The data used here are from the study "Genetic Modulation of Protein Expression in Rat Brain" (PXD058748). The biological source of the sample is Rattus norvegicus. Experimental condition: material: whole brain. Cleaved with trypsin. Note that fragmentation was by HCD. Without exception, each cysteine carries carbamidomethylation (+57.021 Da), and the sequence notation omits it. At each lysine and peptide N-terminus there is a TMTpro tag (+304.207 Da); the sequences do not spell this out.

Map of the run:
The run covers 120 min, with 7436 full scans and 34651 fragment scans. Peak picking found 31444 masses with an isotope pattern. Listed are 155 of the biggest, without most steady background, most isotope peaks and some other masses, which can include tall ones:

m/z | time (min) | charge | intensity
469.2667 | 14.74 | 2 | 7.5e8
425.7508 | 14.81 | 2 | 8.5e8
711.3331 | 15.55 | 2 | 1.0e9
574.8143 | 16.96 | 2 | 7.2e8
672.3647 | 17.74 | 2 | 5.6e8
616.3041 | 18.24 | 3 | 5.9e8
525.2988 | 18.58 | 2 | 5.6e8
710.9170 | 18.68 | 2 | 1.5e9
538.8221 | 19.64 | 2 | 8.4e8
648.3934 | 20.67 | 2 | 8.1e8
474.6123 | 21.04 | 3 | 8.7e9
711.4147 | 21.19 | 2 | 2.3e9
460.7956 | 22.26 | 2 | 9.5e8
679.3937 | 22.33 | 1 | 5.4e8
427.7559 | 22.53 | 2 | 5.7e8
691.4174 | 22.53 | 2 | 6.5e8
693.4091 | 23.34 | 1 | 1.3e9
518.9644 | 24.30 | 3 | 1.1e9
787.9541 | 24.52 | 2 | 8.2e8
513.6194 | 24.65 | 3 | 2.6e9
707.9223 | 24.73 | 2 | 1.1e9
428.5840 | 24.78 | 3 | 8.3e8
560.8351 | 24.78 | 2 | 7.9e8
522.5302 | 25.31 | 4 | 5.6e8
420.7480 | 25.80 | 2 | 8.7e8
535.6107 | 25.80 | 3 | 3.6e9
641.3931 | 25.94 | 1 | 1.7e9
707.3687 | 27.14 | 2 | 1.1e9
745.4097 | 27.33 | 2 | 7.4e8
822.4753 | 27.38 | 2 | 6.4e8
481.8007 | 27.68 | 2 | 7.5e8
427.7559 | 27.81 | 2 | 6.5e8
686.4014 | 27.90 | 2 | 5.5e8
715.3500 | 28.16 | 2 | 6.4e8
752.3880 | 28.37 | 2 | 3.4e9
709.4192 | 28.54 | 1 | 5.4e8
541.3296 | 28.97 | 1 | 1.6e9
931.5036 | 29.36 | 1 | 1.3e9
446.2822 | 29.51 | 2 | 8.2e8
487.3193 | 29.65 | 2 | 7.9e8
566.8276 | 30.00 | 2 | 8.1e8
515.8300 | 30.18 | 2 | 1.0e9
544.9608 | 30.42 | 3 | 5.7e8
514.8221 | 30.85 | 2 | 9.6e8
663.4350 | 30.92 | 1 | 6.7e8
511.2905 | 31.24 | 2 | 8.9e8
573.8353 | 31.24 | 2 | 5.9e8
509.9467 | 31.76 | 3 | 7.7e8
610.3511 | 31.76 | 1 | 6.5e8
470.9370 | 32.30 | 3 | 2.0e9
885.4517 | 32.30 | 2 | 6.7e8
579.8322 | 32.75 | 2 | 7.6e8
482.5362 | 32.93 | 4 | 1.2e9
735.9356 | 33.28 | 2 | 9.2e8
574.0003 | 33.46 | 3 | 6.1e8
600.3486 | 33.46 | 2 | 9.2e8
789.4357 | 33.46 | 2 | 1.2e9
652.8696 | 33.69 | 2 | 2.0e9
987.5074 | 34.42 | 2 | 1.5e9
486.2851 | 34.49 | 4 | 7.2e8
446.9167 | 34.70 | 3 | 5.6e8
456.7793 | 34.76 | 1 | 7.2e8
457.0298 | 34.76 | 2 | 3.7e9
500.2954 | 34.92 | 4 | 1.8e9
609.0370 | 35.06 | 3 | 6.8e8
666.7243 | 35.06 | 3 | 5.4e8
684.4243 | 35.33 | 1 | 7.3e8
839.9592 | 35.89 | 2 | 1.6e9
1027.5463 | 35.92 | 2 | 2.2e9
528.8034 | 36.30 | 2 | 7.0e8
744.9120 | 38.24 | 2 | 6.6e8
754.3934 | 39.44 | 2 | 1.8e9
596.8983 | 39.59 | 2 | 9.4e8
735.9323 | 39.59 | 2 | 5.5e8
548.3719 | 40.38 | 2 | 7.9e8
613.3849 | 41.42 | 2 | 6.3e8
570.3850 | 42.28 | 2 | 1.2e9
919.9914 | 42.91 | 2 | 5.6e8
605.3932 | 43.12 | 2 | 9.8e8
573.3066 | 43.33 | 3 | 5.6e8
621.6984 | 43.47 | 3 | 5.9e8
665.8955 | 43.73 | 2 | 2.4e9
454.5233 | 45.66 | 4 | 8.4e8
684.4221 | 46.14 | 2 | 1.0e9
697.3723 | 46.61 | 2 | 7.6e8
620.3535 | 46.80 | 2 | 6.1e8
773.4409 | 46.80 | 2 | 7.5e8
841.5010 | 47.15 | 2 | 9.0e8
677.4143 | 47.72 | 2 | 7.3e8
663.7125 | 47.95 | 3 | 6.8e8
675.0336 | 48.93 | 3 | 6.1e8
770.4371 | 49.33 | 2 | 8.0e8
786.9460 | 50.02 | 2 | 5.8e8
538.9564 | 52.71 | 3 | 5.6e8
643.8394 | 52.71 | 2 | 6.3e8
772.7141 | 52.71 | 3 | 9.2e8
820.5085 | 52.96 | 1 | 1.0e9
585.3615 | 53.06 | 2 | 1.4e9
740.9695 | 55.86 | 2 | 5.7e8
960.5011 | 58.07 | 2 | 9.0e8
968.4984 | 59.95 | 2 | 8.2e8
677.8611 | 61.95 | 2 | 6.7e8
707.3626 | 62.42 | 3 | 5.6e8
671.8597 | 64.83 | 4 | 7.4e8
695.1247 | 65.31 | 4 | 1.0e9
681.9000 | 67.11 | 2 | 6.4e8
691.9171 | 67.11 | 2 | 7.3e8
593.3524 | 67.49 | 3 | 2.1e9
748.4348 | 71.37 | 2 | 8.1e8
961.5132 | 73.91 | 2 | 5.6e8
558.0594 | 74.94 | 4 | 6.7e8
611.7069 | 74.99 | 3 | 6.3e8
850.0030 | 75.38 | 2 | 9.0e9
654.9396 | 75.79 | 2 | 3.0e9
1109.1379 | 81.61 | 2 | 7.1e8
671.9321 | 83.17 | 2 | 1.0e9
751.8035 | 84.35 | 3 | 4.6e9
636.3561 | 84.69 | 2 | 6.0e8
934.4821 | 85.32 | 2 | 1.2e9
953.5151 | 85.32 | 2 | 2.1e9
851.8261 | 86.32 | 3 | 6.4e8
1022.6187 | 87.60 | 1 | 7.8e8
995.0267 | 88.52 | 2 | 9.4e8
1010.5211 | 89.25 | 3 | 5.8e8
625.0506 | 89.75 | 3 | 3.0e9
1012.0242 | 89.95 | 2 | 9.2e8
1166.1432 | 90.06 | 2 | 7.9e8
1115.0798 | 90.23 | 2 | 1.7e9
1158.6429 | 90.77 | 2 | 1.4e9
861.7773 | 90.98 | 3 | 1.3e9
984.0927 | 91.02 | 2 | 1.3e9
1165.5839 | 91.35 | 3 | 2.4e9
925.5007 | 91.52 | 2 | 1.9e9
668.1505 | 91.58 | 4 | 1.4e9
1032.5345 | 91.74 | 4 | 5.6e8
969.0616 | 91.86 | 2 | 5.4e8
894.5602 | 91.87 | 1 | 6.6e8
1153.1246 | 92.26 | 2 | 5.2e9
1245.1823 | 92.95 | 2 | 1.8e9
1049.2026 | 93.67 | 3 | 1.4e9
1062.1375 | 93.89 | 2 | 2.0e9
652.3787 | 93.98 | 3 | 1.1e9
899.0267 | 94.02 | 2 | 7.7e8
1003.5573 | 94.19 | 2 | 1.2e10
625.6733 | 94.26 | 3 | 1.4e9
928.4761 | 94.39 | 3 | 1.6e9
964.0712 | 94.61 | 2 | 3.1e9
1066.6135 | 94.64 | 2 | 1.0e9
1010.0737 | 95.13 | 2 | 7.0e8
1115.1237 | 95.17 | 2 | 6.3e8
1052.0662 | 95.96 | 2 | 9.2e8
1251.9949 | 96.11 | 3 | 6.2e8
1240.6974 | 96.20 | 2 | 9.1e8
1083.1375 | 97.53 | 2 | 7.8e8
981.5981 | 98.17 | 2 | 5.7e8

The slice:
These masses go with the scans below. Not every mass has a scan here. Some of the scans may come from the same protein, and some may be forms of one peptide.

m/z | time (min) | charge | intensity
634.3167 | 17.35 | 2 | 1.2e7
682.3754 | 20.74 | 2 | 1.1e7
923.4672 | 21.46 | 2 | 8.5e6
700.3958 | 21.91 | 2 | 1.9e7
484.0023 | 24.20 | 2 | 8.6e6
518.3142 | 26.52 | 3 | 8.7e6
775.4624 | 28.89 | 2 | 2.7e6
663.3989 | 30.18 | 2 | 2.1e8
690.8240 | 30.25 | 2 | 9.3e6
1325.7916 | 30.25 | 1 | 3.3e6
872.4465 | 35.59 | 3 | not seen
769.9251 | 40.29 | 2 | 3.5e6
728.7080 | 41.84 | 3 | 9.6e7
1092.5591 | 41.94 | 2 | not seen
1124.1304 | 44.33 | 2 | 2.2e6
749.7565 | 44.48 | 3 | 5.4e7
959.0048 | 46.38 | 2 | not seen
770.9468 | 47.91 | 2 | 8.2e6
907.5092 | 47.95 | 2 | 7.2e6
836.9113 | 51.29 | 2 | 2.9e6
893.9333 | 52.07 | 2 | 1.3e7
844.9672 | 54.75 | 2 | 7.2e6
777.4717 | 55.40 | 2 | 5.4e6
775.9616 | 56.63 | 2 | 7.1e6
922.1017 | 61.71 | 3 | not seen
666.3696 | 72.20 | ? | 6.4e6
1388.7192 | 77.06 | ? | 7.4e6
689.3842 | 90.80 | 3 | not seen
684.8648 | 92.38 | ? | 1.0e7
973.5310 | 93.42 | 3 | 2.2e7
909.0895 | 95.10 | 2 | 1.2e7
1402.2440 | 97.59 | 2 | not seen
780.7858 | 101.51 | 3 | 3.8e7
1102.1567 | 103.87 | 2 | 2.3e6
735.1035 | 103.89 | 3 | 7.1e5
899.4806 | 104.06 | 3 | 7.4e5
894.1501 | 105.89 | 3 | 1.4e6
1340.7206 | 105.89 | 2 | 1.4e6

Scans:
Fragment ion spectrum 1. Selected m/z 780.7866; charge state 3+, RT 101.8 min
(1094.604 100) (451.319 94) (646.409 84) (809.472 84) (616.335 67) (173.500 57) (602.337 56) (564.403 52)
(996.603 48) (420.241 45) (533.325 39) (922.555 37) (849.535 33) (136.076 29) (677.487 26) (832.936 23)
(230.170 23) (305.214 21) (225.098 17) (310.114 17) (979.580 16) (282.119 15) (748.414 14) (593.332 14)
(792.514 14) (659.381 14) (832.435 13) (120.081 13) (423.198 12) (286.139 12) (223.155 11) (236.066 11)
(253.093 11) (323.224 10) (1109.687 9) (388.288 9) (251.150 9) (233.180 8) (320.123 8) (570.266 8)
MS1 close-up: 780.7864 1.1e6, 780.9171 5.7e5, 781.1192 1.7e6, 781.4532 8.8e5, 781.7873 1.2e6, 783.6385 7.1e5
Peptide call: DILYIGDHIFGDILK (prob. 99%)
Interpreted peaks: 451.319 -> y1 +K | 564.403 -> y2 +L | 677.487 -> y3 +I | 792.514 -> y4 +D | 849.535 -> y5 +G | 996.603 -> y6 +F | 1109.687 -> y7 +I | 420.241 -> b1 +D | 533.325 -> b2 +I | 646.409 -> b3 +L | 809.472 -> b4 +Y | 922.555 -> b5 +I | 979.580 -> b6 +G | 1094.604 -> b7 +D | 616.335 -> b8²⁺ +H | 832.435 -> b12²⁺ | 223.155 -> internal HI-CO | 225.098 -> internal DH-CO | 251.150 -> internal HI | 253.093 -> internal DH | 286.139 -> internal IGD | 310.114 -> internal GDH | 320.123 -> internal FGD | 423.198 -> internal IGDH | 120.081 -> immonium F | 136.076 -> immonium Y | 305.214 -> cleaved tag | 832.936 -> b12²⁺ isotope

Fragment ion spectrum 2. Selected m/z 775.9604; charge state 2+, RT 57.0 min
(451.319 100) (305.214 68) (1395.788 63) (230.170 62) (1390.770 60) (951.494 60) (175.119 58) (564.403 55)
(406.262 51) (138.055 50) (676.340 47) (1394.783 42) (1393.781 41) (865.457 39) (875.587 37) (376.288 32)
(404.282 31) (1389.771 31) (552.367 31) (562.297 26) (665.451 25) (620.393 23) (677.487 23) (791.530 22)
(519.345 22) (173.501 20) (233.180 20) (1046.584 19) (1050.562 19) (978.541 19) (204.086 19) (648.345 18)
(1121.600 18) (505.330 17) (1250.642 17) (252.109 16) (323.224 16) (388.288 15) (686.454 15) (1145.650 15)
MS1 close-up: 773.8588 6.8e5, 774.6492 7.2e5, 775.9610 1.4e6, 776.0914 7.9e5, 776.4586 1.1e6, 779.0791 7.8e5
Peptide call: TVSSGELVTVVR (prob. 90%)
Interpreted peaks: 175.119 -> y1 +R | 686.454 -> y6 | 1046.584 -> y10 | 1145.650 -> y11 +V | 406.262 -> b1 +T | 505.330 -> b2 +V | 865.457 -> b6 | 978.541 -> b7 +L | 305.214 -> cleaved tag

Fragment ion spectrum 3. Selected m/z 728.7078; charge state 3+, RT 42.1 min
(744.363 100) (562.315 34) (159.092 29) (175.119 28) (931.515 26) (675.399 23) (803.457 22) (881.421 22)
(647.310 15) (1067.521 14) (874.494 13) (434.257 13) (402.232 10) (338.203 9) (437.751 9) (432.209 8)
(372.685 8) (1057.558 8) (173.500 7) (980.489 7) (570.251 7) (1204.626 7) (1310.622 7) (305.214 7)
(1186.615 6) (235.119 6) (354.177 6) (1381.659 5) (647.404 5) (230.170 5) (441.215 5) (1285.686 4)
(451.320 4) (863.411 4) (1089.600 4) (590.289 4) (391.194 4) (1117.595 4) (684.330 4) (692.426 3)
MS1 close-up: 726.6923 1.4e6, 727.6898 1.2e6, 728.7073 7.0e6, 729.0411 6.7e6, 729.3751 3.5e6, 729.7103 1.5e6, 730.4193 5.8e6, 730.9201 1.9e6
Peptide call: EQLQAGWSVHPGAQTDR (prob. 99%)
Interpreted peaks: 175.119 -> y1 +R | 391.194 -> y3 +TD | 590.289 -> y5 +AQ | 647.310 -> y6 +G | 744.363 -> y7 +P | 372.685 -> y7²⁺ | 881.421 -> y8 +H | 441.215 -> y8²⁺ | 980.489 -> y9 +V | 1067.521 -> y10 +S | 1310.622 -> y12 +GW | 1381.659 -> y13 +A | 434.257 -> b1 +E | 562.315 -> b2 +Q | 675.399 -> b3 +L | 803.457 -> b4 +Q | 874.494 -> b5 +A | 931.515 -> b6 +G | 1117.595 -> b7 +W | 1204.626 -> b8 +S | 863.411 -> y8-H2O | 432.209 -> y8-H2O²⁺ | 1186.615 -> b8-H2O | 1285.686 -> b9-H2O | 647.404 -> a3 | 1089.600 -> a7 | 235.119 -> internal HP | 354.177 -> internal PGAQ | 570.251 -> internal PGAQTD | 159.092 -> immonium W | 305.214 -> cleaved tag

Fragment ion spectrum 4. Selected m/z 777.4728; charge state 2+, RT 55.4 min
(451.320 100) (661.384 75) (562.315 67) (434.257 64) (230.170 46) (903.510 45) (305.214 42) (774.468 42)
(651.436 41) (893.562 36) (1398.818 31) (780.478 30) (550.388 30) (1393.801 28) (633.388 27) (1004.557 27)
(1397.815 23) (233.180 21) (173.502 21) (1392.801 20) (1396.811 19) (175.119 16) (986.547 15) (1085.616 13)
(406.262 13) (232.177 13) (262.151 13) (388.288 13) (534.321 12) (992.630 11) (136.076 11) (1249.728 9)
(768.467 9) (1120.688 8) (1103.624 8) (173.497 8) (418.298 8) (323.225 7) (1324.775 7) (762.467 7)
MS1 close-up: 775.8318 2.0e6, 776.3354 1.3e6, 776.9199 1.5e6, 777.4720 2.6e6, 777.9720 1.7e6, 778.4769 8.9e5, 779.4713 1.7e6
Peptide call: EQVLETVK (prob. 99%)
Interpreted peaks: 451.320 -> y1 +K | 550.388 -> y2 +V | 651.436 -> y3 +T | 780.478 -> y4 +E | 893.562 -> y5 +L | 992.630 -> y6 +V | 1120.688 -> y7 +Q | 434.257 -> b1 +E | 562.315 -> b2 +Q | 661.384 -> b3 +V | 774.468 -> b4 +L | 903.510 -> b5 +E | 1004.557 -> b6 +T | 1103.624 -> b7 +V | 762.467 -> y4-H2O | 986.547 -> b6-H2O | 1085.616 -> b7-H2O | 406.262 -> a1 | 534.321 -> a2 | 633.388 -> a3 | 768.467 -> precursor-H2O²⁺ | 305.214 -> cleaved tag

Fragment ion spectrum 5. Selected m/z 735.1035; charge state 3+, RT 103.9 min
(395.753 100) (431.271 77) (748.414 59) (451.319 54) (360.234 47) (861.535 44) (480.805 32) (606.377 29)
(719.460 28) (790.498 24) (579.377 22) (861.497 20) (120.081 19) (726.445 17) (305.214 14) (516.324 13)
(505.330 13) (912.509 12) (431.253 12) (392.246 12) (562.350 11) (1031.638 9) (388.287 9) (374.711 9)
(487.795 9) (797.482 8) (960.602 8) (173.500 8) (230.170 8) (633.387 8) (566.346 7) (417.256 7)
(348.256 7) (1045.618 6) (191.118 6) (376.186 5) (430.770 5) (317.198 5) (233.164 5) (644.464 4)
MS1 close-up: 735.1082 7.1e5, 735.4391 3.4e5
Peptide call: TTVLAAVAFLDAFQK (prob. 98%)
Interpreted peaks: 451.319 -> y1 +K | 579.377 -> y2 +Q | 726.445 -> y3 +F | 797.482 -> y4 +A | 912.509 -> y5 +D | 606.377 -> b3 +TTV | 719.460 -> b4 +L | 790.498 -> b5 +A | 861.535 -> b6 +A | 960.602 -> b7 +V | 1031.638 -> b8 +A | 562.350 -> y2-NH3 | 376.186 -> internal FLD | 120.081 -> immonium F | 305.214 -> cleaved tag

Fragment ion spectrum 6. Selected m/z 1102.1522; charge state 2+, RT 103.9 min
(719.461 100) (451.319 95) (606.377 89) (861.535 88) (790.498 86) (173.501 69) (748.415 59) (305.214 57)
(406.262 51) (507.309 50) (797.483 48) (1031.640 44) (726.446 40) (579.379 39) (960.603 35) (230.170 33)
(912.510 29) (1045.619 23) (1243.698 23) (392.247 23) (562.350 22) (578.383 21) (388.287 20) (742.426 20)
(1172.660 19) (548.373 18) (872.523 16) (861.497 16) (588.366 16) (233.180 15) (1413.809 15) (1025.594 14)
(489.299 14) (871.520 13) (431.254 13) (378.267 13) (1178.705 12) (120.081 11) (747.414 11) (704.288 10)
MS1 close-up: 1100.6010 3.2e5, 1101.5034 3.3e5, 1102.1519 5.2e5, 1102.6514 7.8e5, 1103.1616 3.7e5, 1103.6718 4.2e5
Same neutral mass as scan 5, in a different charge state and at about the same time. Shared peaks include that scan's b6, b7, b8, y1, y2, y3, y4 and y5.
Peptide call: TTVLAAVAFLDAFQK (prob. 99%)
Interpreted peaks: 451.319 -> y1 +K | 579.379 -> y2 +Q | 726.446 -> y3 +F | 797.483 -> y4 +A | 912.510 -> y5 +D | 1025.594 -> y6 +L | 1172.660 -> y7 +F | 1243.698 -> y8 +A | 1413.809 -> y10 +AV | 406.262 -> b1 +T | 507.309 -> b2 +T | 606.377 -> b3 +V | 719.461 -> b4 +L | 790.498 -> b5 +A | 861.535 -> b6 +A | 960.603 -> b7 +V | 1031.640 -> b8 +A | 1178.705 -> b9 +F | 562.350 -> y2-NH3 | 489.299 -> b2-H2O | 588.366 -> b3-H2O | 378.267 -> a1 | 578.383 -> a3 | 120.081 -> immonium F | 305.214 -> cleaved tag

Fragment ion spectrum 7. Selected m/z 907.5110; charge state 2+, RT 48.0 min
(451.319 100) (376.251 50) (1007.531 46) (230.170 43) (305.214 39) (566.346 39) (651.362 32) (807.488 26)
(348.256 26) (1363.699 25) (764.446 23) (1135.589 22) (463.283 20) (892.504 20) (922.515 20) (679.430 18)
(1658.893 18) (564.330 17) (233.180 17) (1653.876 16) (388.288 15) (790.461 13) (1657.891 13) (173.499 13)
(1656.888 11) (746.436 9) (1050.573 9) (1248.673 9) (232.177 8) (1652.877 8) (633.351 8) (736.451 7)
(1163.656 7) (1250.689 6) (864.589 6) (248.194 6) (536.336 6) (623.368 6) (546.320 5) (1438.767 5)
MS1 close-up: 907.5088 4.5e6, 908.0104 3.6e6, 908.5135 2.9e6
Peptide call: ASTSLQDQLDK (prob. 99%)
Interpreted peaks: 451.319 -> y1 +K | 566.346 -> y2 +D | 679.430 -> y3 +L | 807.488 -> y4 +Q | 922.515 -> y5 +D | 1050.573 -> y6 +Q | 1163.656 -> y7 +L | 1250.689 -> y8 +S | 1438.767 -> y10 +ST | 376.251 -> b1 +A | 463.283 -> b2 +S | 564.330 -> b3 +T | 651.362 -> b4 +S | 764.446 -> b5 +L | 892.504 -> b6 +Q | 1007.531 -> b7 +D | 1135.589 -> b8 +Q | 1248.673 -> b9 +L | 1363.699 -> b10 +D | 790.461 -> y4-NH3 | 546.320 -> b3-H2O | 633.351 -> b4-H2O | 746.436 -> b5-H2O | 348.256 -> a1 | 536.336 -> a3 | 623.368 -> a4 | 736.451 -> a5 | 305.214 -> cleaved tag

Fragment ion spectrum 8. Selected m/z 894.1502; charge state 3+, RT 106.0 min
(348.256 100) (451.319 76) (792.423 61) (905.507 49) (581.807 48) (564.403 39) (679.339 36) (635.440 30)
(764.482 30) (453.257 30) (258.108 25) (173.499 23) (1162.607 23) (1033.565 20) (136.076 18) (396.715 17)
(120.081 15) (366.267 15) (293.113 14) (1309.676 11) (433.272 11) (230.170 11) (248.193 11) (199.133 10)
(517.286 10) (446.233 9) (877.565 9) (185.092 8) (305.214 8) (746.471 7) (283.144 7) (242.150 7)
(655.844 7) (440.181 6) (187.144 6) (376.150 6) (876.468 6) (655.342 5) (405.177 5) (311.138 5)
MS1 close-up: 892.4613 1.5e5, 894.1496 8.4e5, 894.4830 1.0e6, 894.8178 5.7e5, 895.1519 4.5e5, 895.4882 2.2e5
Peptide call: QMDLLQEFYETTLEALK (prob. 99%)
Interpreted peaks: 451.319 -> y1 +K | 564.403 -> y2 +L | 635.440 -> y3 +A | 764.482 -> y4 +E | 877.565 -> y5 +L | 433.272 -> b1 +Q | 679.339 -> b3 +MD | 792.423 -> b4 +L | 905.507 -> b5 +L | 1033.565 -> b6 +Q | 1162.607 -> b7 +E | 1309.676 -> b8 +F | 746.471 -> y4-H2O | 242.150 -> internal LQ | 258.108 -> internal QE | 283.144 -> internal FY-CO | 293.113 -> internal YE | 311.138 -> internal FY | 405.177 -> internal QEF | 440.181 -> internal EFY | 120.081 -> immonium F | 136.076 -> immonium Y | 305.214 -> cleaved tag

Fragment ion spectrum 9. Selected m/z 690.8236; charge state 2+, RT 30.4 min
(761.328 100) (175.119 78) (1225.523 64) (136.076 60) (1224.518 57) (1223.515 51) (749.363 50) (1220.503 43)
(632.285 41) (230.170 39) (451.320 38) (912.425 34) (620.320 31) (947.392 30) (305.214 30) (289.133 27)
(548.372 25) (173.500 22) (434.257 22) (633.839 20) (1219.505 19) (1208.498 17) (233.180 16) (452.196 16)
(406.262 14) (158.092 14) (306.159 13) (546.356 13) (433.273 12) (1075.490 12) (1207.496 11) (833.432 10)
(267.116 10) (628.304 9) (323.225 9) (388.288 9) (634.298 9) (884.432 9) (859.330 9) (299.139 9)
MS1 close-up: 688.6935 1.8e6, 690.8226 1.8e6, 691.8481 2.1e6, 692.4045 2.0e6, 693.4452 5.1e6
Peptide call: EADEYYMR (prob. 99%)
Interpreted peaks: 175.119 -> y1 +R | 306.159 -> y2 +M | 632.285 -> y4 +YY | 761.328 -> y5 +E | 947.392 -> y7 +AD | 434.257 -> b1 +E | 620.320 -> b3 +AD | 749.363 -> b4 +E | 912.425 -> b5 +Y | 1075.490 -> b6 +Y | 158.092 -> y1-NH3 | 289.133 -> y2-NH3 | 452.196 -> y3-NH3 | 859.330 -> y6-NH3 | 406.262 -> a1 | 884.432 -> a5 | 136.076 -> immonium Y | 305.214 -> cleaved tag

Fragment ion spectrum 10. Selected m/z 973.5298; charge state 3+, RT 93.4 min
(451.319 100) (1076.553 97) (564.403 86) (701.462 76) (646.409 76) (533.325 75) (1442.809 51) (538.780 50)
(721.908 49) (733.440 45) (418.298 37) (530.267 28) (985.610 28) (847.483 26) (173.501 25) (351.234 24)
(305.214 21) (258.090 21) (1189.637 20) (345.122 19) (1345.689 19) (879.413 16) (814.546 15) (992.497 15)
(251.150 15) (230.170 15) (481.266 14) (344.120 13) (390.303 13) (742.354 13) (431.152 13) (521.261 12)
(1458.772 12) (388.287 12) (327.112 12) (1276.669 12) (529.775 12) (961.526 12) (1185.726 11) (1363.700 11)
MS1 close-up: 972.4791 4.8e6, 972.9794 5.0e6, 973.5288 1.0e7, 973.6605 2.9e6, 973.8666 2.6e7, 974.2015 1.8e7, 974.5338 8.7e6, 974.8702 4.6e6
Peptide call: LDLSNNDISSLPCSLGNLHLK (prob. 99%)
Interpreted peaks: 451.319 -> y1 +K | 564.403 -> y2 +L | 701.462 -> y3 +H | 351.234 -> y3²⁺ | 814.546 -> y4 +L | 985.610 -> y6 +GN | 1185.726 -> y8 +SL | 1442.809 -> y10 +PC | 721.908 -> y10²⁺ | 418.298 -> b1 +L | 533.325 -> b2 +D | 646.409 -> b3 +L | 733.440 -> b4 +S | 847.483 -> b5 +N | 961.526 -> b6 +N | 1076.553 -> b7 +D | 1189.637 -> b8 +I | 1276.669 -> b9 +S | 1363.700 -> b10 +S | 1345.689 -> b10-H2O | 1458.772 -> b11-H2O | 390.303 -> a1 | 251.150 -> internal LH | 258.090 -> internal PC | 327.112 -> internal PCS-H2O | 344.120 -> internal NND | 345.122 -> internal PCS | 431.152 -> internal SNND | 305.214 -> cleaved tag

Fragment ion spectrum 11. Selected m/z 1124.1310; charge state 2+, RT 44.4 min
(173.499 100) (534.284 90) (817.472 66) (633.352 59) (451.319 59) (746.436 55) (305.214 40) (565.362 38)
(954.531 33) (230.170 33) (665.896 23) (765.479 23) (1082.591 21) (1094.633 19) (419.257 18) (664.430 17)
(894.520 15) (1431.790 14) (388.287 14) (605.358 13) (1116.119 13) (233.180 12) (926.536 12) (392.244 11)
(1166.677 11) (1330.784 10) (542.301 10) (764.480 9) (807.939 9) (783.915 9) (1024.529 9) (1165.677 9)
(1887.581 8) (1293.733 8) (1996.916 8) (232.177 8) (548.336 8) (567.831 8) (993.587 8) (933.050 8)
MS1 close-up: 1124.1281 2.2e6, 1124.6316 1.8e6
Peptide call: NDVLAHQATVETVNK (prob. 99%)
Interpreted peaks: 451.319 -> y1 +K | 565.362 -> y2 +N | 664.430 -> y3 +V | 765.479 -> y4 +T | 894.520 -> y5 +E | 993.587 -> y6 +V | 1094.633 -> y7 +T | 1165.677 -> y8 +A | 1293.733 -> y9 +Q | 419.257 -> b1 +N | 534.284 -> b2 +D | 633.352 -> b3 +V | 746.436 -> b4 +L | 817.472 -> b5 +A | 954.531 -> b6 +H | 1082.591 -> b7 +Q | 548.336 -> y2-NH3 | 605.358 -> a3 | 926.536 -> a6 | 305.214 -> cleaved tag | 1166.677 -> y8 isotope

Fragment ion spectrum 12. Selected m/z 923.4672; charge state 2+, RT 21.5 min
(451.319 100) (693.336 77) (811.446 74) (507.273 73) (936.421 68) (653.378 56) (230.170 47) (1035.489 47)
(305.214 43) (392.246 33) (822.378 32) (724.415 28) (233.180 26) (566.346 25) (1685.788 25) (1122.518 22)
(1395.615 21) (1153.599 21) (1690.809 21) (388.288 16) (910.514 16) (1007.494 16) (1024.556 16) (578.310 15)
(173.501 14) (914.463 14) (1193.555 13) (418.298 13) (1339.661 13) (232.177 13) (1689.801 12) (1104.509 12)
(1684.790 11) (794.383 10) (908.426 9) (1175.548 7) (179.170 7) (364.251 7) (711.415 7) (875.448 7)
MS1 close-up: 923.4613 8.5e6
Peptide call: SDADENVSASDK (prob. 99%)
Interpreted peaks: 451.319 -> y1 +K | 566.346 -> y2 +D | 653.378 -> y3 +S | 724.415 -> y4 +A | 811.446 -> y5 +S | 910.514 -> y6 +V | 1024.556 -> y7 +N | 1153.599 -> y8 +E | 1339.661 -> y10 +AD | 392.246 -> b1 +S | 507.273 -> b2 +D | 578.310 -> b3 +A | 693.336 -> b4 +D | 822.378 -> b5 +E | 936.421 -> b6 +N | 1035.489 -> b7 +V | 1122.518 -> b8 +S | 1193.555 -> b9 +A | 1395.615 -> b11 +SD | 1104.509 -> b8-H2O | 1175.548 -> b9-H2O | 364.251 -> a1 | 794.383 -> a5 | 908.426 -> a6 | 1007.494 -> a7 | 914.463 -> precursor-H2O²⁺ | 305.214 -> cleaved tag

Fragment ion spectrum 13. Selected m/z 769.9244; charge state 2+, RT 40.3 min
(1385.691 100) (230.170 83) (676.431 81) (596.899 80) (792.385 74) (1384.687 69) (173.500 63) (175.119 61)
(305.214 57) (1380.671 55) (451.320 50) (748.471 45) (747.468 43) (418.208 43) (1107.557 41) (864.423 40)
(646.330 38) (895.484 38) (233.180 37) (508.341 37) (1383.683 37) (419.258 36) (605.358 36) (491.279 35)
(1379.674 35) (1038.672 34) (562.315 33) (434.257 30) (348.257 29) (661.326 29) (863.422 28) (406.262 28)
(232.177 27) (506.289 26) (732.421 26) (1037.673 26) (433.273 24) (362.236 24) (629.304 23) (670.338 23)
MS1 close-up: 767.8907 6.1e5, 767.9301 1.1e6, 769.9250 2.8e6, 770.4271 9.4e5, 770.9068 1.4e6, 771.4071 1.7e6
Peptide call: GEWDAPAGK (prob. 99%)
Interpreted peaks: 451.320 -> y1 +K | 508.341 -> y2 +G | 676.431 -> y4 +PA | 747.468 -> y5 +A | 362.236 -> b1 +G | 491.279 -> b2 +E | 792.385 -> b4 +WD | 863.422 -> b5 +A | 305.214 -> cleaved tag

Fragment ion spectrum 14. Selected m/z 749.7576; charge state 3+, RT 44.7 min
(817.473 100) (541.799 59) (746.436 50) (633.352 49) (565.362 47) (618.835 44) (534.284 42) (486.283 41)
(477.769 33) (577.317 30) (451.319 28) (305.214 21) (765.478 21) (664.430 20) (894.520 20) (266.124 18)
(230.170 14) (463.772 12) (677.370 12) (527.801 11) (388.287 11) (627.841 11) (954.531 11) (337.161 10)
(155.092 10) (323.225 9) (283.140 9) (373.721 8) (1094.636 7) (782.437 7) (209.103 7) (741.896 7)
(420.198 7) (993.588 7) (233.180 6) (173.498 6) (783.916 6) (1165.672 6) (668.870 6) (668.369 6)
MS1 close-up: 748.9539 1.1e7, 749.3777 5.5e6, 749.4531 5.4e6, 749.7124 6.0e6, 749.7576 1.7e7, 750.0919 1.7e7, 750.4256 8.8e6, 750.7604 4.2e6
Same neutral mass as scan 11, at another charge and at about the same time. Recurring here: scan 11's y1, y2, y3, y4, y5, y6, y7 and y8.
Peptide call: NDVLAHQATVETVNK (prob. 99%)
Interpreted peaks: 451.319 -> y1 +K | 565.362 -> y2 +N | 664.430 -> y3 +V | 765.478 -> y4 +T | 894.520 -> y5 +E | 993.588 -> y6 +V | 1094.636 -> y7 +T | 1165.672 -> y8 +A | 534.284 -> b2 +ND | 633.352 -> b3 +V | 746.436 -> b4 +L | 817.473 -> b5 +A | 954.531 -> b6 +H | 477.769 -> b6²⁺ | 541.799 -> b7²⁺ +Q | 577.317 -> b8²⁺ +A | 627.841 -> b9²⁺ +T | 677.370 -> b10²⁺ +V | 741.896 -> b11²⁺ +E | 618.835 -> b9-H2O²⁺ | 668.369 -> b10-H2O²⁺ | 209.103 -> internal AH | 266.124 -> internal HQ | 337.161 -> internal AHQ | 305.214 -> cleaved tag | 668.870 -> b10-H2O²⁺ isotope

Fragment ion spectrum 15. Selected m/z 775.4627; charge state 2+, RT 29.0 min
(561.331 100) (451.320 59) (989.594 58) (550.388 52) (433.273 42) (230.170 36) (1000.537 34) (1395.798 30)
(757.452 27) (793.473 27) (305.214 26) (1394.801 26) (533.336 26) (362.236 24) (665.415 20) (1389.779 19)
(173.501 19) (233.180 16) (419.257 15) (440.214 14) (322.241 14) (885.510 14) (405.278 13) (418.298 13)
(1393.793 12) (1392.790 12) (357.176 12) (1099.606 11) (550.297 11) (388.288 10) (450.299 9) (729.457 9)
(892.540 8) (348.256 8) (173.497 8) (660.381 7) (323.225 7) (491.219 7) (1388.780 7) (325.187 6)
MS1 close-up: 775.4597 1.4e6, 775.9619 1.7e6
Peptide call: GAQPVQDVK (prob. 99%)
Interpreted peaks: 451.320 -> y1 +K | 550.388 -> y2 +V | 665.415 -> y3 +D | 793.473 -> y4 +Q | 892.540 -> y5 +V | 989.594 -> y6 +P | 362.236 -> b1 +G | 433.273 -> b2 +A | 561.331 -> b3 +Q | 757.452 -> b5 +PV | 885.510 -> b6 +Q | 1000.537 -> b7 +D | 1099.606 -> b8 +V | 405.278 -> a2 | 533.336 -> a3 | 729.457 -> a5 | 325.187 -> internal QPV | 440.214 -> internal PVQD | 305.214 -> cleaved tag

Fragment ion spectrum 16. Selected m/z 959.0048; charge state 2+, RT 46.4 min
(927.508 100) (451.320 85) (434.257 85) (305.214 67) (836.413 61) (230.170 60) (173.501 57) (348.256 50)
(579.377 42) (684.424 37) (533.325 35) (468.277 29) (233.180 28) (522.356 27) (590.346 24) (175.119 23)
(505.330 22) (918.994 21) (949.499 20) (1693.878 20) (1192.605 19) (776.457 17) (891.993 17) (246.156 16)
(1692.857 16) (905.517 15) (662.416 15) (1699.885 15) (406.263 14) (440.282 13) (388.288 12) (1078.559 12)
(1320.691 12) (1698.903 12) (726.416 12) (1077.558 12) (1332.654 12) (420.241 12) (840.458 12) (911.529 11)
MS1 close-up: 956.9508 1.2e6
Peptide call: EVGMDLQNM[+15.9949]GAK (prob. 99%)
Interpreted peaks: 451.320 -> y1 +K | 522.356 -> y2 +A | 579.377 -> y3 +G | 726.416 -> y4 +M[+15.9949] | 840.458 -> y5 +N | 434.257 -> b1 +E | 533.325 -> b2 +V | 590.346 -> b3 +G | 836.413 -> b5 +MD | 949.499 -> b6 +L | 1077.558 -> b7 +Q | 662.416 -> y4-CH4SO | 776.457 -> y5-CH4SO | 1320.691 -> y10-CH4SO | 406.263 -> a1 | 505.330 -> a2 | 305.214 -> cleaved tag | 1078.559 -> b7 isotope

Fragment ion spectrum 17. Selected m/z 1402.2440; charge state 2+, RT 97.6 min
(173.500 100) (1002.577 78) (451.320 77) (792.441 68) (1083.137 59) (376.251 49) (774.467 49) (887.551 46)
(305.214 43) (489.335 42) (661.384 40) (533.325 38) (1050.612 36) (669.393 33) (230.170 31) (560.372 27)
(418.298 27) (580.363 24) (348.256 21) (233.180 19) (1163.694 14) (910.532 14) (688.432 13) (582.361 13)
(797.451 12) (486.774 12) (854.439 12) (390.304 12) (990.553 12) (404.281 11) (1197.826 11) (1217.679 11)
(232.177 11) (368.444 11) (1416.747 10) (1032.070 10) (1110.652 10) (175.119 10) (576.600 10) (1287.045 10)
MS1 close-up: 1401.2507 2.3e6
Peptide call: AIAQSQSVQESMESLLQSMK (prob. 99%)
Interpreted peaks: 451.320 -> y1 +K | 582.361 -> y2 +M | 669.393 -> y3 +S | 797.451 -> y4 +Q | 910.532 -> y5 +L | 1110.652 -> y7 +SL | 376.251 -> b1 +A | 489.335 -> b2 +I | 560.372 -> b3 +A | 688.432 -> b4 +Q | 990.553 -> b7 +SQS | 1217.679 -> b9 +VQ | 348.256 -> a1 | 305.214 -> cleaved tag

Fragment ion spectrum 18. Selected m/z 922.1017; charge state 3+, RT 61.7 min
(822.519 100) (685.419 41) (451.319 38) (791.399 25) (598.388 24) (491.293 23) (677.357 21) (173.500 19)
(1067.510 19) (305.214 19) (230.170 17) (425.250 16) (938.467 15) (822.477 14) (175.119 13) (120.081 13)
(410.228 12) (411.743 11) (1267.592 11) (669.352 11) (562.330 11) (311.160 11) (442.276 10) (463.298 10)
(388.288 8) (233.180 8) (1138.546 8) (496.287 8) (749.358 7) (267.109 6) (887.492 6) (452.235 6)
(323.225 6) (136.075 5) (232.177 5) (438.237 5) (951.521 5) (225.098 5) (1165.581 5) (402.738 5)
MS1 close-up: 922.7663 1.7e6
Peptide call: WADNFEAEGCGGSQEHSFK (prob. 99%)
Interpreted peaks: 451.319 -> y1 +K | 598.388 -> y2 +F | 685.419 -> y3 +S | 822.477 -> y4 +H | 411.743 -> y4²⁺ | 951.521 -> y5 +E | 749.358 -> y11²⁺ | 491.293 -> b1 +W | 562.330 -> b2 +A | 677.357 -> b3 +D | 791.399 -> b4 +N | 938.467 -> b5 +F | 1067.510 -> b6 +E | 1138.546 -> b7 +A | 1267.592 -> b8 +E | 402.738 -> y4-H2O²⁺ | 463.298 -> a1 | 225.098 -> internal HS | 267.109 -> internal EH | 120.081 -> immonium F | 305.214 -> cleaved tag

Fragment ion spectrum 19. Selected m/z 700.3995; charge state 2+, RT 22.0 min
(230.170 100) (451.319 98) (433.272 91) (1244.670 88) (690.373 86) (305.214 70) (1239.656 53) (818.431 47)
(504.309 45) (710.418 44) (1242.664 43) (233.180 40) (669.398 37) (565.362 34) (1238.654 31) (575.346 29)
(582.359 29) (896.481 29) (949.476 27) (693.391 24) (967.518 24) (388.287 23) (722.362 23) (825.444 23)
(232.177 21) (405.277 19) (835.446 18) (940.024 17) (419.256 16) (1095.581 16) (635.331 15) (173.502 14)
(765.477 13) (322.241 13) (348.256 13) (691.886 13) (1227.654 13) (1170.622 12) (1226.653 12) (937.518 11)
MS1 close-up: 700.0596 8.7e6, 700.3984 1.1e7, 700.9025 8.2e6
Peptide call: QAADQMK (prob. 90%)
Interpreted peaks: 451.319 -> y1 +K | 582.359 -> y2 +M | 710.418 -> y3 +Q | 825.444 -> y4 +D | 896.481 -> y5 +A | 967.518 -> y6 +A | 433.272 -> b1 +Q | 504.309 -> b2 +A | 575.346 -> b3 +A | 690.373 -> b4 +D | 818.431 -> b5 +Q | 949.476 -> b6 +M | 693.391 -> y3-NH3 | 405.277 -> a1 | 691.886 -> precursor-NH3²⁺ | 305.214 -> cleaved tag

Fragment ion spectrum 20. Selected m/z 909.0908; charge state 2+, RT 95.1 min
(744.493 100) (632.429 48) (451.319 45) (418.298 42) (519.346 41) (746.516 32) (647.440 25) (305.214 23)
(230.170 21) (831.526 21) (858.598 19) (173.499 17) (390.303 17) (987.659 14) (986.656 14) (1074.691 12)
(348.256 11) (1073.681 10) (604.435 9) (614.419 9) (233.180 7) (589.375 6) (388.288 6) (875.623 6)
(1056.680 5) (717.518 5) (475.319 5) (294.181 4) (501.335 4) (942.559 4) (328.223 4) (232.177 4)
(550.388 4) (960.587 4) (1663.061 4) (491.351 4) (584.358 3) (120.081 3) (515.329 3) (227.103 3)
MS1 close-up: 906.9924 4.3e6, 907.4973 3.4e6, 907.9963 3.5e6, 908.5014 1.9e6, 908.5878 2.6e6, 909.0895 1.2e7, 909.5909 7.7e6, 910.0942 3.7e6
Peptide call: LTLLLQSPPVK (prob. 99%)
Interpreted peaks: 451.319 -> y1 +K | 550.388 -> y2 +V | 647.440 -> y3 +P | 744.493 -> y4 +P | 831.526 -> y5 +S | 418.298 -> b1 +L | 519.346 -> b2 +T | 632.429 -> b3 +L | 858.598 -> b5 +LL | 986.656 -> b6 +Q | 1073.681 -> b7 +S | 942.559 -> y6-NH3 | 501.335 -> b2-H2O | 614.419 -> b3-H2O | 390.303 -> a1 | 491.351 -> a2 | 604.435 -> a3 | 294.181 -> internal PPV | 328.223 -> internal TLL | 305.214 -> cleaved tag | 987.659 -> b6 isotope | 1074.691 -> b7 isotope

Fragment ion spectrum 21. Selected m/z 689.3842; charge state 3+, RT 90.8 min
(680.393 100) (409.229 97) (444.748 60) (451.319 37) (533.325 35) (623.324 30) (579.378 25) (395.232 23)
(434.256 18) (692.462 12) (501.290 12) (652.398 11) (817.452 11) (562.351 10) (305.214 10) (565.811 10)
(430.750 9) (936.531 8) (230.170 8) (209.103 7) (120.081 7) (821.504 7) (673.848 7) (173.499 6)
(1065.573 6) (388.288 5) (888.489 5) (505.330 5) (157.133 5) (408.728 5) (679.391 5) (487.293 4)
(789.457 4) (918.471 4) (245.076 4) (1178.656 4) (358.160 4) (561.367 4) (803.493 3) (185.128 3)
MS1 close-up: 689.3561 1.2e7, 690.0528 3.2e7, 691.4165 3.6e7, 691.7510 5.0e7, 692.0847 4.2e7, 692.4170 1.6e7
Peptide call: EVFHALEDELQK (prob. 99%)
Interpreted peaks: 451.319 -> y1 +K | 579.378 -> y2 +Q | 692.462 -> y3 +L | 821.504 -> y4 +E | 936.531 -> y5 +D | 1065.573 -> y6 +E | 1178.656 -> y7 +L | 434.256 -> b1 +E | 533.325 -> b2 +V | 680.393 -> b3 +F | 817.452 -> b4 +H | 409.229 -> b4²⁺ | 888.489 -> b5 +A | 444.748 -> b5²⁺ | 501.290 -> b6²⁺ +L | 565.811 -> b7²⁺ +E | 623.324 -> b8²⁺ +D | 561.367 -> y2-H2O | 562.351 -> y2-NH3 | 803.493 -> y4-H2O | 505.330 -> a2 | 652.398 -> a3 | 789.457 -> a4 | 157.133 -> internal AL-CO | 185.128 -> internal AL | 209.103 -> internal HA | 245.076 -> internal ED | 358.160 -> internal LED | 120.081 -> immonium F | 305.214 -> cleaved tag

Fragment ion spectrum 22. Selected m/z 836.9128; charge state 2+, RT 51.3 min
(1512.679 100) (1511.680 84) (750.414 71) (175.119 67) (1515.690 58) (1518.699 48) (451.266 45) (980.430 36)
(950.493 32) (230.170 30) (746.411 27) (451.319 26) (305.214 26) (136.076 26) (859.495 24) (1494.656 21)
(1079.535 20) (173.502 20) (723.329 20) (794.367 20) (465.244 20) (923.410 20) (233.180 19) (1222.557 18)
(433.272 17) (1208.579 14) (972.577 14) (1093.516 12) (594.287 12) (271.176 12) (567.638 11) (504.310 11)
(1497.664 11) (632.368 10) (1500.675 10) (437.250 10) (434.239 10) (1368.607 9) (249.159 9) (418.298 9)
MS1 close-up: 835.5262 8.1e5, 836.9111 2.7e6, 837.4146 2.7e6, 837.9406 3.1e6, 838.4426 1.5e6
Peptide call: CEEAEGIEYLR (prob. 99%)
Interpreted peaks: 175.119 -> y1 +R | 451.266 -> y3 +YL | 750.414 -> y6 +GIE | 950.493 -> y8 +AE | 1079.535 -> y9 +E | 1208.579 -> y10 +E | 465.244 -> b1 +C | 594.287 -> b2 +E | 723.329 -> b3 +E | 794.367 -> b4 +A | 923.410 -> b5 +E | 980.430 -> b6 +G | 1093.516 -> b7 +I | 1222.557 -> b8 +E | 271.176 -> y2-NH3 | 434.239 -> y3-NH3 | 437.250 -> a1 | 136.076 -> immonium Y | 305.214 -> cleaved tag

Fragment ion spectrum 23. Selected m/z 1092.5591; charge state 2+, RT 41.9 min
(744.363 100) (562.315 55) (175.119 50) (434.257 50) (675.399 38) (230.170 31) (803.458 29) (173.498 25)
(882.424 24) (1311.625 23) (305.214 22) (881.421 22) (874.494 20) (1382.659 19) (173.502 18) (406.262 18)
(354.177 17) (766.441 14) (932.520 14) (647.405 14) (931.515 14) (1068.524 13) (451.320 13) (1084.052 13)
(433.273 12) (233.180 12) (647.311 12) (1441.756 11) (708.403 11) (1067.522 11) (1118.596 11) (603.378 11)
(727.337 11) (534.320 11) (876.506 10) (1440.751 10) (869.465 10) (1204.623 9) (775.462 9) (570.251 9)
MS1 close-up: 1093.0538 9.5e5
The same neutral mass as scan 3, at another charge and at about the same time. Shared peaks include that scan's b5, b6, b8, y1, y6, y7, y8 and y10.
Peptide call: EQLQAGWSVHPGAQTDR (prob. 99%)
Interpreted peaks: 175.119 -> y1 +R | 647.311 -> y6 | 744.363 -> y7 +P | 881.421 -> y8 +H | 1067.522 -> y10 +SV | 434.257 -> b1 +E | 562.315 -> b2 +Q | 675.399 -> b3 +L | 803.458 -> b4 +Q | 874.494 -> b5 +A | 931.515 -> b6 +G | 1204.623 -> b8 +WS | 1440.751 -> b10 +VH | 727.337 -> y7-NH3 | 406.262 -> a1 | 534.320 -> a2 | 647.405 -> a3 | 775.462 -> a4 | 1084.052 -> precursor-NH3²⁺ | 354.177 -> internal PGAQ | 570.251 -> internal PGAQTD | 305.214 -> cleaved tag | 882.424 -> y8 isotope | 932.520 -> b6 isotope | 1068.524 -> y10 isotope | 1441.756 -> b10 isotope

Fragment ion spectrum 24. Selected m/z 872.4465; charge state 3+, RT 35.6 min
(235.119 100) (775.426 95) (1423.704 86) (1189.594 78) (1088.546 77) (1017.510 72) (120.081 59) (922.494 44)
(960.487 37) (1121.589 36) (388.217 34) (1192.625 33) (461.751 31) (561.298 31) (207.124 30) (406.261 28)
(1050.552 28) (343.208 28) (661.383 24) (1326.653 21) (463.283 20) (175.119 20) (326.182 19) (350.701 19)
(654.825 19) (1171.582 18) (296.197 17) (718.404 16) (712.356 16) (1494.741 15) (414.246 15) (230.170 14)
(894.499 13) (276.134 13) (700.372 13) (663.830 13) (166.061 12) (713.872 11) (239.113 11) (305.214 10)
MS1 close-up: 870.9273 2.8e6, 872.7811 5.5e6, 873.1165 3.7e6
Peptide call: TGPTGGFQAAPHTAGPYSQAAPAR (prob. 99%)
Interpreted peaks: 175.119 -> y1 +R | 343.208 -> y3 +PA | 414.246 -> y4 +A | 700.372 -> y7 +SQA | 960.487 -> y9 +PY | 1017.510 -> y10 +G | 1088.546 -> y11 +A | 1189.594 -> y12 +T | 1326.653 -> y13 +H | 663.830 -> y13²⁺ | 1423.704 -> y14 +P | 712.356 -> y14²⁺ | 1494.741 -> y15 +A | 406.261 -> b1 +T | 463.283 -> b2 +G | 661.383 -> b4 +PT | 718.404 -> b5 +G | 775.426 -> b6 +G | 922.494 -> b7 +F | 1050.552 -> b8 +Q | 1121.589 -> b9 +A | 1192.625 -> b10 +A | 713.872 -> b12²⁺ +PH | 326.182 -> y3-NH3 | 1171.582 -> y12-H2O | 654.825 -> y13-H2O²⁺ | 894.499 -> a7 | 207.124 -> internal PH-CO | 235.119 -> internal PH | 239.113 -> internal HT | 276.134 -> internal FQ | 120.081 -> immonium F | 305.214 -> cleaved tag

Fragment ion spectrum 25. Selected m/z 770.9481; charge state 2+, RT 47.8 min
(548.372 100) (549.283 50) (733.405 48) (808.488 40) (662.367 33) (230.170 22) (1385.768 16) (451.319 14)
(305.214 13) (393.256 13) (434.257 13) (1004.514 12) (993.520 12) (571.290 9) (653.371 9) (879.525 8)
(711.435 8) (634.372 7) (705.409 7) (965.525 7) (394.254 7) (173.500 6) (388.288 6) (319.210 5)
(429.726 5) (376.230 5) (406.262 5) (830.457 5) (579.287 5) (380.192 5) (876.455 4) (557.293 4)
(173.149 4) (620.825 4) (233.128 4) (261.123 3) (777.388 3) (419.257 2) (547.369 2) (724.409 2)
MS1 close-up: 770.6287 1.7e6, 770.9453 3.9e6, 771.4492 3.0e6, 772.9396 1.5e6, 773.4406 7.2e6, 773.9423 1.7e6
Peptide call: EDLAPYPK (prob. 99%)
Interpreted peaks: 451.319 -> y1 +K | 548.372 -> y2 +P | 711.435 -> y3 +Y | 808.488 -> y4 +P | 879.525 -> y5 +A | 434.257 -> b1 +E | 549.283 -> b2 +D | 662.367 -> b3 +L | 733.405 -> b4 +A | 830.457 -> b5 +P | 993.520 -> b6 +Y | 406.262 -> a1 | 634.372 -> a3 | 705.409 -> a4 | 965.525 -> a6 | 233.128 -> internal PY-CO | 261.123 -> internal PY | 305.214 -> cleaved tag

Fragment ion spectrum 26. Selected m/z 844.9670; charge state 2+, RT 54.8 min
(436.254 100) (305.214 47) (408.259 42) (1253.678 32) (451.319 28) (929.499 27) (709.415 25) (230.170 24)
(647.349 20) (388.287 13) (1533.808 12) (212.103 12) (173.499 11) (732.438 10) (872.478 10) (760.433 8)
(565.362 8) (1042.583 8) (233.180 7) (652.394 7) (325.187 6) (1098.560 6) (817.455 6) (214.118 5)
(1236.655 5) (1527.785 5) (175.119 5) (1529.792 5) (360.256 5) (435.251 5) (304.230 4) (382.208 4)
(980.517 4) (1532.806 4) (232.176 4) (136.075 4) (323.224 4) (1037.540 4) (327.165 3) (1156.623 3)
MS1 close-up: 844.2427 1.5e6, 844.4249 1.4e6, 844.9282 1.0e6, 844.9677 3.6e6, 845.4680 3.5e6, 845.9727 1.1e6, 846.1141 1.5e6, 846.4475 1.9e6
Peptide call: MPNLM[+15.9949]LM[+15.9949]AK (prob. 90%)
Interpreted peaks: 451.319 -> y1 +K | 929.499 -> y5 | 1042.583 -> y6 +L | 1156.623 -> y7 +N | 1253.678 -> y8 +P | 436.254 -> b1 +M | 647.349 -> b3 +PN | 760.433 -> b4 +L | 1236.655 -> y8-NH3 | 408.259 -> a1 | 732.438 -> a4 | 212.103 -> internal PN | 325.187 -> internal PNL | 305.214 -> cleaved tag

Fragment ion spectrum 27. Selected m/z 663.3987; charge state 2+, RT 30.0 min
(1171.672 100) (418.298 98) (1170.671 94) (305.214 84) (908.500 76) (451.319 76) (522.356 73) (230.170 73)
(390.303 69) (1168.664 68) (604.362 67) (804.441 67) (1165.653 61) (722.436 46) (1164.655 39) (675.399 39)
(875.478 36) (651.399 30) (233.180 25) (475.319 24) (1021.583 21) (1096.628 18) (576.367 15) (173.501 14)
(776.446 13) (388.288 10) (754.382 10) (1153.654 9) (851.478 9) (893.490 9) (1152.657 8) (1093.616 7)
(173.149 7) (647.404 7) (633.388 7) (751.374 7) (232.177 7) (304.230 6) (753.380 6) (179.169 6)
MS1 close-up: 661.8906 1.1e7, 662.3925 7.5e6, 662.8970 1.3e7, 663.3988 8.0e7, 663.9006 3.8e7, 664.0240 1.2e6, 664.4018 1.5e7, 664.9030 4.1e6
Peptide call: IGEAEAK (prob. 99%)
Interpreted peaks: 451.319 -> y1 +K | 522.356 -> y2 +A | 651.399 -> y3 +E | 722.436 -> y4 +A | 851.478 -> y5 +E | 908.500 -> y6 +G | 418.298 -> b1 +I | 475.319 -> b2 +G | 604.362 -> b3 +E | 675.399 -> b4 +A | 804.441 -> b5 +E | 875.478 -> b6 +A | 633.388 -> y3-H2O | 390.303 -> a1 | 576.367 -> a3 | 647.404 -> a4 | 776.446 -> a5 | 305.214 -> cleaved tag

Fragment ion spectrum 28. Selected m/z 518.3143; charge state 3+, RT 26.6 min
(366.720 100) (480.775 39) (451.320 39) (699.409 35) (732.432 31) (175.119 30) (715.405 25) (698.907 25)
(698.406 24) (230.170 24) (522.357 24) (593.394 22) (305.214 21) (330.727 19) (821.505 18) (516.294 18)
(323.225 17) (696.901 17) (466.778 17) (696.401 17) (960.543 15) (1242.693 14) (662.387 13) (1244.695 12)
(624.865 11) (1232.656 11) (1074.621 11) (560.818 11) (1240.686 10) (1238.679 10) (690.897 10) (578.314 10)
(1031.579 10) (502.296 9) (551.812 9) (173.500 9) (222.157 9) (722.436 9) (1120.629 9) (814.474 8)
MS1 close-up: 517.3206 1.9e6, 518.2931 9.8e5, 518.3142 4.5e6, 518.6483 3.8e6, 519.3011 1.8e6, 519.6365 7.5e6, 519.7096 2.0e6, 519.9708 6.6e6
Peptide call: RGVDVEAAK (prob. 99%)
Interpreted peaks: 451.320 -> y1 +K | 522.357 -> y2 +A | 593.394 -> y3 +A | 722.436 -> y4 +E | 821.505 -> y5 +V | 732.432 -> b4 | 366.720 -> b4²⁺ | 960.543 -> b6 +VE | 480.775 -> b6²⁺ | 1031.579 -> b7 +A | 516.294 -> b7²⁺ | 551.812 -> b8²⁺ +A | 1074.621 -> y8-H2O | 715.405 -> b4-NH3 | 814.474 -> b5-NH3 | 305.214 -> cleaved tag

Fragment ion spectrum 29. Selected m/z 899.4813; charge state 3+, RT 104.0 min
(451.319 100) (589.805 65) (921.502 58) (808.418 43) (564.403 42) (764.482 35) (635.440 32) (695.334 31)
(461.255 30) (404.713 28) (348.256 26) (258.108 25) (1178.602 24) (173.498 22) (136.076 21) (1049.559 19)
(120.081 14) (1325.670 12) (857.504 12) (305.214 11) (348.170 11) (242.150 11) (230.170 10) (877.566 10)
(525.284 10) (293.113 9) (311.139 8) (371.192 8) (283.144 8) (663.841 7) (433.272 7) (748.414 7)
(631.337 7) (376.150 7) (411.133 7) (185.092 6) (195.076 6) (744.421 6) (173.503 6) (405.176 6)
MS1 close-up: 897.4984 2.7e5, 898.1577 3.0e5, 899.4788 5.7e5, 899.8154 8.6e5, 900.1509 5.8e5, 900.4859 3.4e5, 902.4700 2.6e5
Compared with scan 8, the neutral mass is about 15.99 Da heavier. Shared peaks include scan 8's b1, y1, y2, y3, y4 and y5. Moved by the same mass: that scan's b3 to 695.334, b4 to 808.418, b5 to 921.502, b6 to 1049.559, b7 to 1178.602.
Peptide call: QM[+15.9949]DLLQEFYETTLEALK (prob. 99%)
Interpreted peaks: 451.319 -> y1 +K | 564.403 -> y2 +L | 635.440 -> y3 +A | 764.482 -> y4 +E | 877.566 -> y5 +L | 433.272 -> b1 +Q | 695.334 -> b3 +M[+15.9949]D | 808.418 -> b4 +L | 921.502 -> b5 +L | 1049.559 -> b6 +Q | 1178.602 -> b7 +E | 1325.670 -> b8 +F | 631.337 -> b3-CH4SO | 744.421 -> b4-CH4SO | 857.504 -> b5-CH4SO | 242.150 -> internal LQ | 258.108 -> internal QE | 283.144 -> internal FY-CO | 293.113 -> internal YE | 311.139 -> internal FY | 371.192 -> internal LQE | 376.150 -> internal M[+15.9949]DL | 405.176 -> internal QEF | 120.081 -> immonium F | 136.076 -> immonium Y | 305.214 -> cleaved tag

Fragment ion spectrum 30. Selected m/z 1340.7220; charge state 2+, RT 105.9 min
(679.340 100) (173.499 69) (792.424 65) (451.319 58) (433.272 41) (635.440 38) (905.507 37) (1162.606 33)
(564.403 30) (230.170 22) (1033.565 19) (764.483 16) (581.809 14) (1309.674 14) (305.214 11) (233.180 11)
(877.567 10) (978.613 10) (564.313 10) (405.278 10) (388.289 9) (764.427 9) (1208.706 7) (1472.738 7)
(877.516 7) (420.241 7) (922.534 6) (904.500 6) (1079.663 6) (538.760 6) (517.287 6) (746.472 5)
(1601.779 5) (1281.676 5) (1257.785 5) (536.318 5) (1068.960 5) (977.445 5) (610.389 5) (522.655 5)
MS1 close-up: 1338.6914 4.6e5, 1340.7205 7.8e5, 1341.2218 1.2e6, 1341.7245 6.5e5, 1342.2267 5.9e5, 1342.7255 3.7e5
The same neutral mass as scan 8, in a different charge state and at about the same time. Recurring here: scan 8's b6, b7, b8, y1, y2, y3, y4 and y5.
Peptide call: QMDLLQEFYETTLEALK (prob. 99%)
Interpreted peaks: 451.319 -> y1 +K | 564.403 -> y2 +L | 635.440 -> y3 +A | 764.483 -> y4 +E | 877.567 -> y5 +L | 978.613 -> y6 +T | 1079.663 -> y7 +T | 1208.706 -> y8 +E | 433.272 -> b1 +Q | 564.313 -> b2 +M | 679.340 -> b3 +D | 792.424 -> b4 +L | 905.507 -> b5 +L | 1033.565 -> b6 +Q | 1162.606 -> b7 +E | 1309.674 -> b8 +F | 1472.738 -> b9 +Y | 1601.779 -> b10 +E | 746.472 -> y4-H2O | 405.278 -> a1 | 536.318 -> a2 | 764.427 -> a4 | 877.516 -> a5 | 1281.676 -> a8 | 305.214 -> cleaved tag

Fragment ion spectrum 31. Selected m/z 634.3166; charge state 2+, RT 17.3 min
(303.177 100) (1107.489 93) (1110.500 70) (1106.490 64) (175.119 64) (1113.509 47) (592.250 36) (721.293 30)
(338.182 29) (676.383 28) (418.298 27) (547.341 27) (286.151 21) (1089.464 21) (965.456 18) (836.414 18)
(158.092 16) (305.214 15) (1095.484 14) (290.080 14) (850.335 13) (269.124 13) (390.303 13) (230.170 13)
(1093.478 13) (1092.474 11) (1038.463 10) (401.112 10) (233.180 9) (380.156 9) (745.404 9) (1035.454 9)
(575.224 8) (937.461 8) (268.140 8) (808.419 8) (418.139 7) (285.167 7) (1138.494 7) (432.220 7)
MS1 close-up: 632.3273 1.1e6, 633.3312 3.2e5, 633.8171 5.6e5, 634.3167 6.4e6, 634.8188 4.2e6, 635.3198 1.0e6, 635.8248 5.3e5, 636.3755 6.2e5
Peptide call: LEECEQR (prob. 99%)
Interpreted peaks: 175.119 -> y1 +R | 303.177 -> y2 +Q | 432.220 -> y3 +E | 592.250 -> y4 +C | 721.293 -> y5 +E | 850.335 -> y6 +E | 418.298 -> b1 +L | 547.341 -> b2 +E | 676.383 -> b3 +E | 836.414 -> b4 +C | 965.456 -> b5 +E | 158.092 -> y1-NH3 | 285.167 -> y2-H2O | 286.151 -> y2-NH3 | 575.224 -> y4-NH3 | 390.303 -> a1 | 808.419 -> a4 | 937.461 -> a5 | 290.080 -> internal EC | 418.139 -> internal CEQ | 305.214 -> cleaved tag

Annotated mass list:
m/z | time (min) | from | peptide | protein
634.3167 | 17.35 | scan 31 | LEECEQR | Macf1
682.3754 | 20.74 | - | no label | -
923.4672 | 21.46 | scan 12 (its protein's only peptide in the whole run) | SDADENVSASDK | Rad50 (rests on one peptide)
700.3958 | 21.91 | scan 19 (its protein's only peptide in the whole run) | QAADQMK | Rdx (rests on one peptide)
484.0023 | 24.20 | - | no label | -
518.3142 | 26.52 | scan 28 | RGVDVEAAK | Ppp1r12c
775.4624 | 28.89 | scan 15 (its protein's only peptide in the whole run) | GAQPVQDVK | Rabepk (rests on one peptide)
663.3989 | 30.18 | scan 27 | IGEAEAK | Flot1
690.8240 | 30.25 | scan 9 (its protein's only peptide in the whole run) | EADEYYMR | Shisa6 (rests on one peptide)
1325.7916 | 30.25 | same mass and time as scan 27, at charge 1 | IGEAEAK | Flot1
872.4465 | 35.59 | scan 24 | TGPTGGFQAAPHTAGPYSQAAPAR | Rph3a
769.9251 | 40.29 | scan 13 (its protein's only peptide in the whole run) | GEWDAPAGK | Tnk2 (rests on one peptide)
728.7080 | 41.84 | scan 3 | EQLQAGWSVHPGAQTDR | Rph3a
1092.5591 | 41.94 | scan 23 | EQLQAGWSVHPGAQTDR | Rph3a
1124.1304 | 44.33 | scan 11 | NDVLAHQATVETVNK | Macf1
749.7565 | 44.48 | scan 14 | NDVLAHQATVETVNK | Macf1
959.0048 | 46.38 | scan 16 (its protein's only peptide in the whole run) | EVGMDLQNM[+15.9949]GAK | Adhfe1 (rests on one peptide)
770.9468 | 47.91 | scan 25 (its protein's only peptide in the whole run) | EDLAPYPK | Pqbp1 (rests on one peptide)
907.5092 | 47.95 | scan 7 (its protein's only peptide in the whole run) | ASTSLQDQLDK | Stau2 (rests on one peptide)
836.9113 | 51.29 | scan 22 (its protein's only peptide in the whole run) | CEEAEGIEYLR | Rap1gap2 (rests on one peptide)
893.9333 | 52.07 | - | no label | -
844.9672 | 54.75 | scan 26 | MPNLM[+15.9949]LM[+15.9949]AK | Pik3ca
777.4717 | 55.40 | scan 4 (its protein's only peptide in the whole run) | EQVLETVK | Enpep (rests on one peptide)
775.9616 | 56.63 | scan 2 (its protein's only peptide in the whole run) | TVSSGELVTVVR | Sema4c (rests on one peptide)
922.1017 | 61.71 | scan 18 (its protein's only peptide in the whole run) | WADNFEAEGCGGSQEHSFK | Slc35f6 (rests on one peptide)
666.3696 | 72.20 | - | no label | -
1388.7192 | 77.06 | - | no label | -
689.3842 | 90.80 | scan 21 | EVFHALEDELQK | Dst
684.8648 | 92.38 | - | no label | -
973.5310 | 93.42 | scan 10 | LDLSNNDISSLPCSLGNLHLK | Lrrc40
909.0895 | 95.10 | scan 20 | LTLLLQSPPVK | Hecw2
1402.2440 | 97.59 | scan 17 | AIAQSQSVQESMESLLQSMK | Macf1
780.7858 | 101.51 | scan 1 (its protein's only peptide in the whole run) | DILYIGDHIFGDILK | Nt5c2 (rests on one peptide)
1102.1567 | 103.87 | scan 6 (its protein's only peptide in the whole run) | TTVLAAVAFLDAFQK | Mtss2 (rests on one peptide)
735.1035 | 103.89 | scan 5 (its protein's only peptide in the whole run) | TTVLAAVAFLDAFQK | Mtss2 (rests on one peptide)
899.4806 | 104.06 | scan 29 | QM[+15.9949]DLLQEFYETTLEALK | Cops2
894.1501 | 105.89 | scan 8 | QMDLLQEFYETTLEALK | Cops2
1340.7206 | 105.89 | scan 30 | QMDLLQEFYETTLEALK | Cops2

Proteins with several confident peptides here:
- Scans 3, 23 and 24: 2 peptides of Rabphilin-3A (Rph3a, P47709). These scans cover residues 23-39 and 337-360 of its 684 residues.
- Scans 11, 14, 17 and 31: 3 peptides of Microtubule-actin cross-linking factor 1 (Macf1, D3ZHV2). These scans cover residues 1060-1066, 2043-2062 and 4313-4327 of its 5430 residues.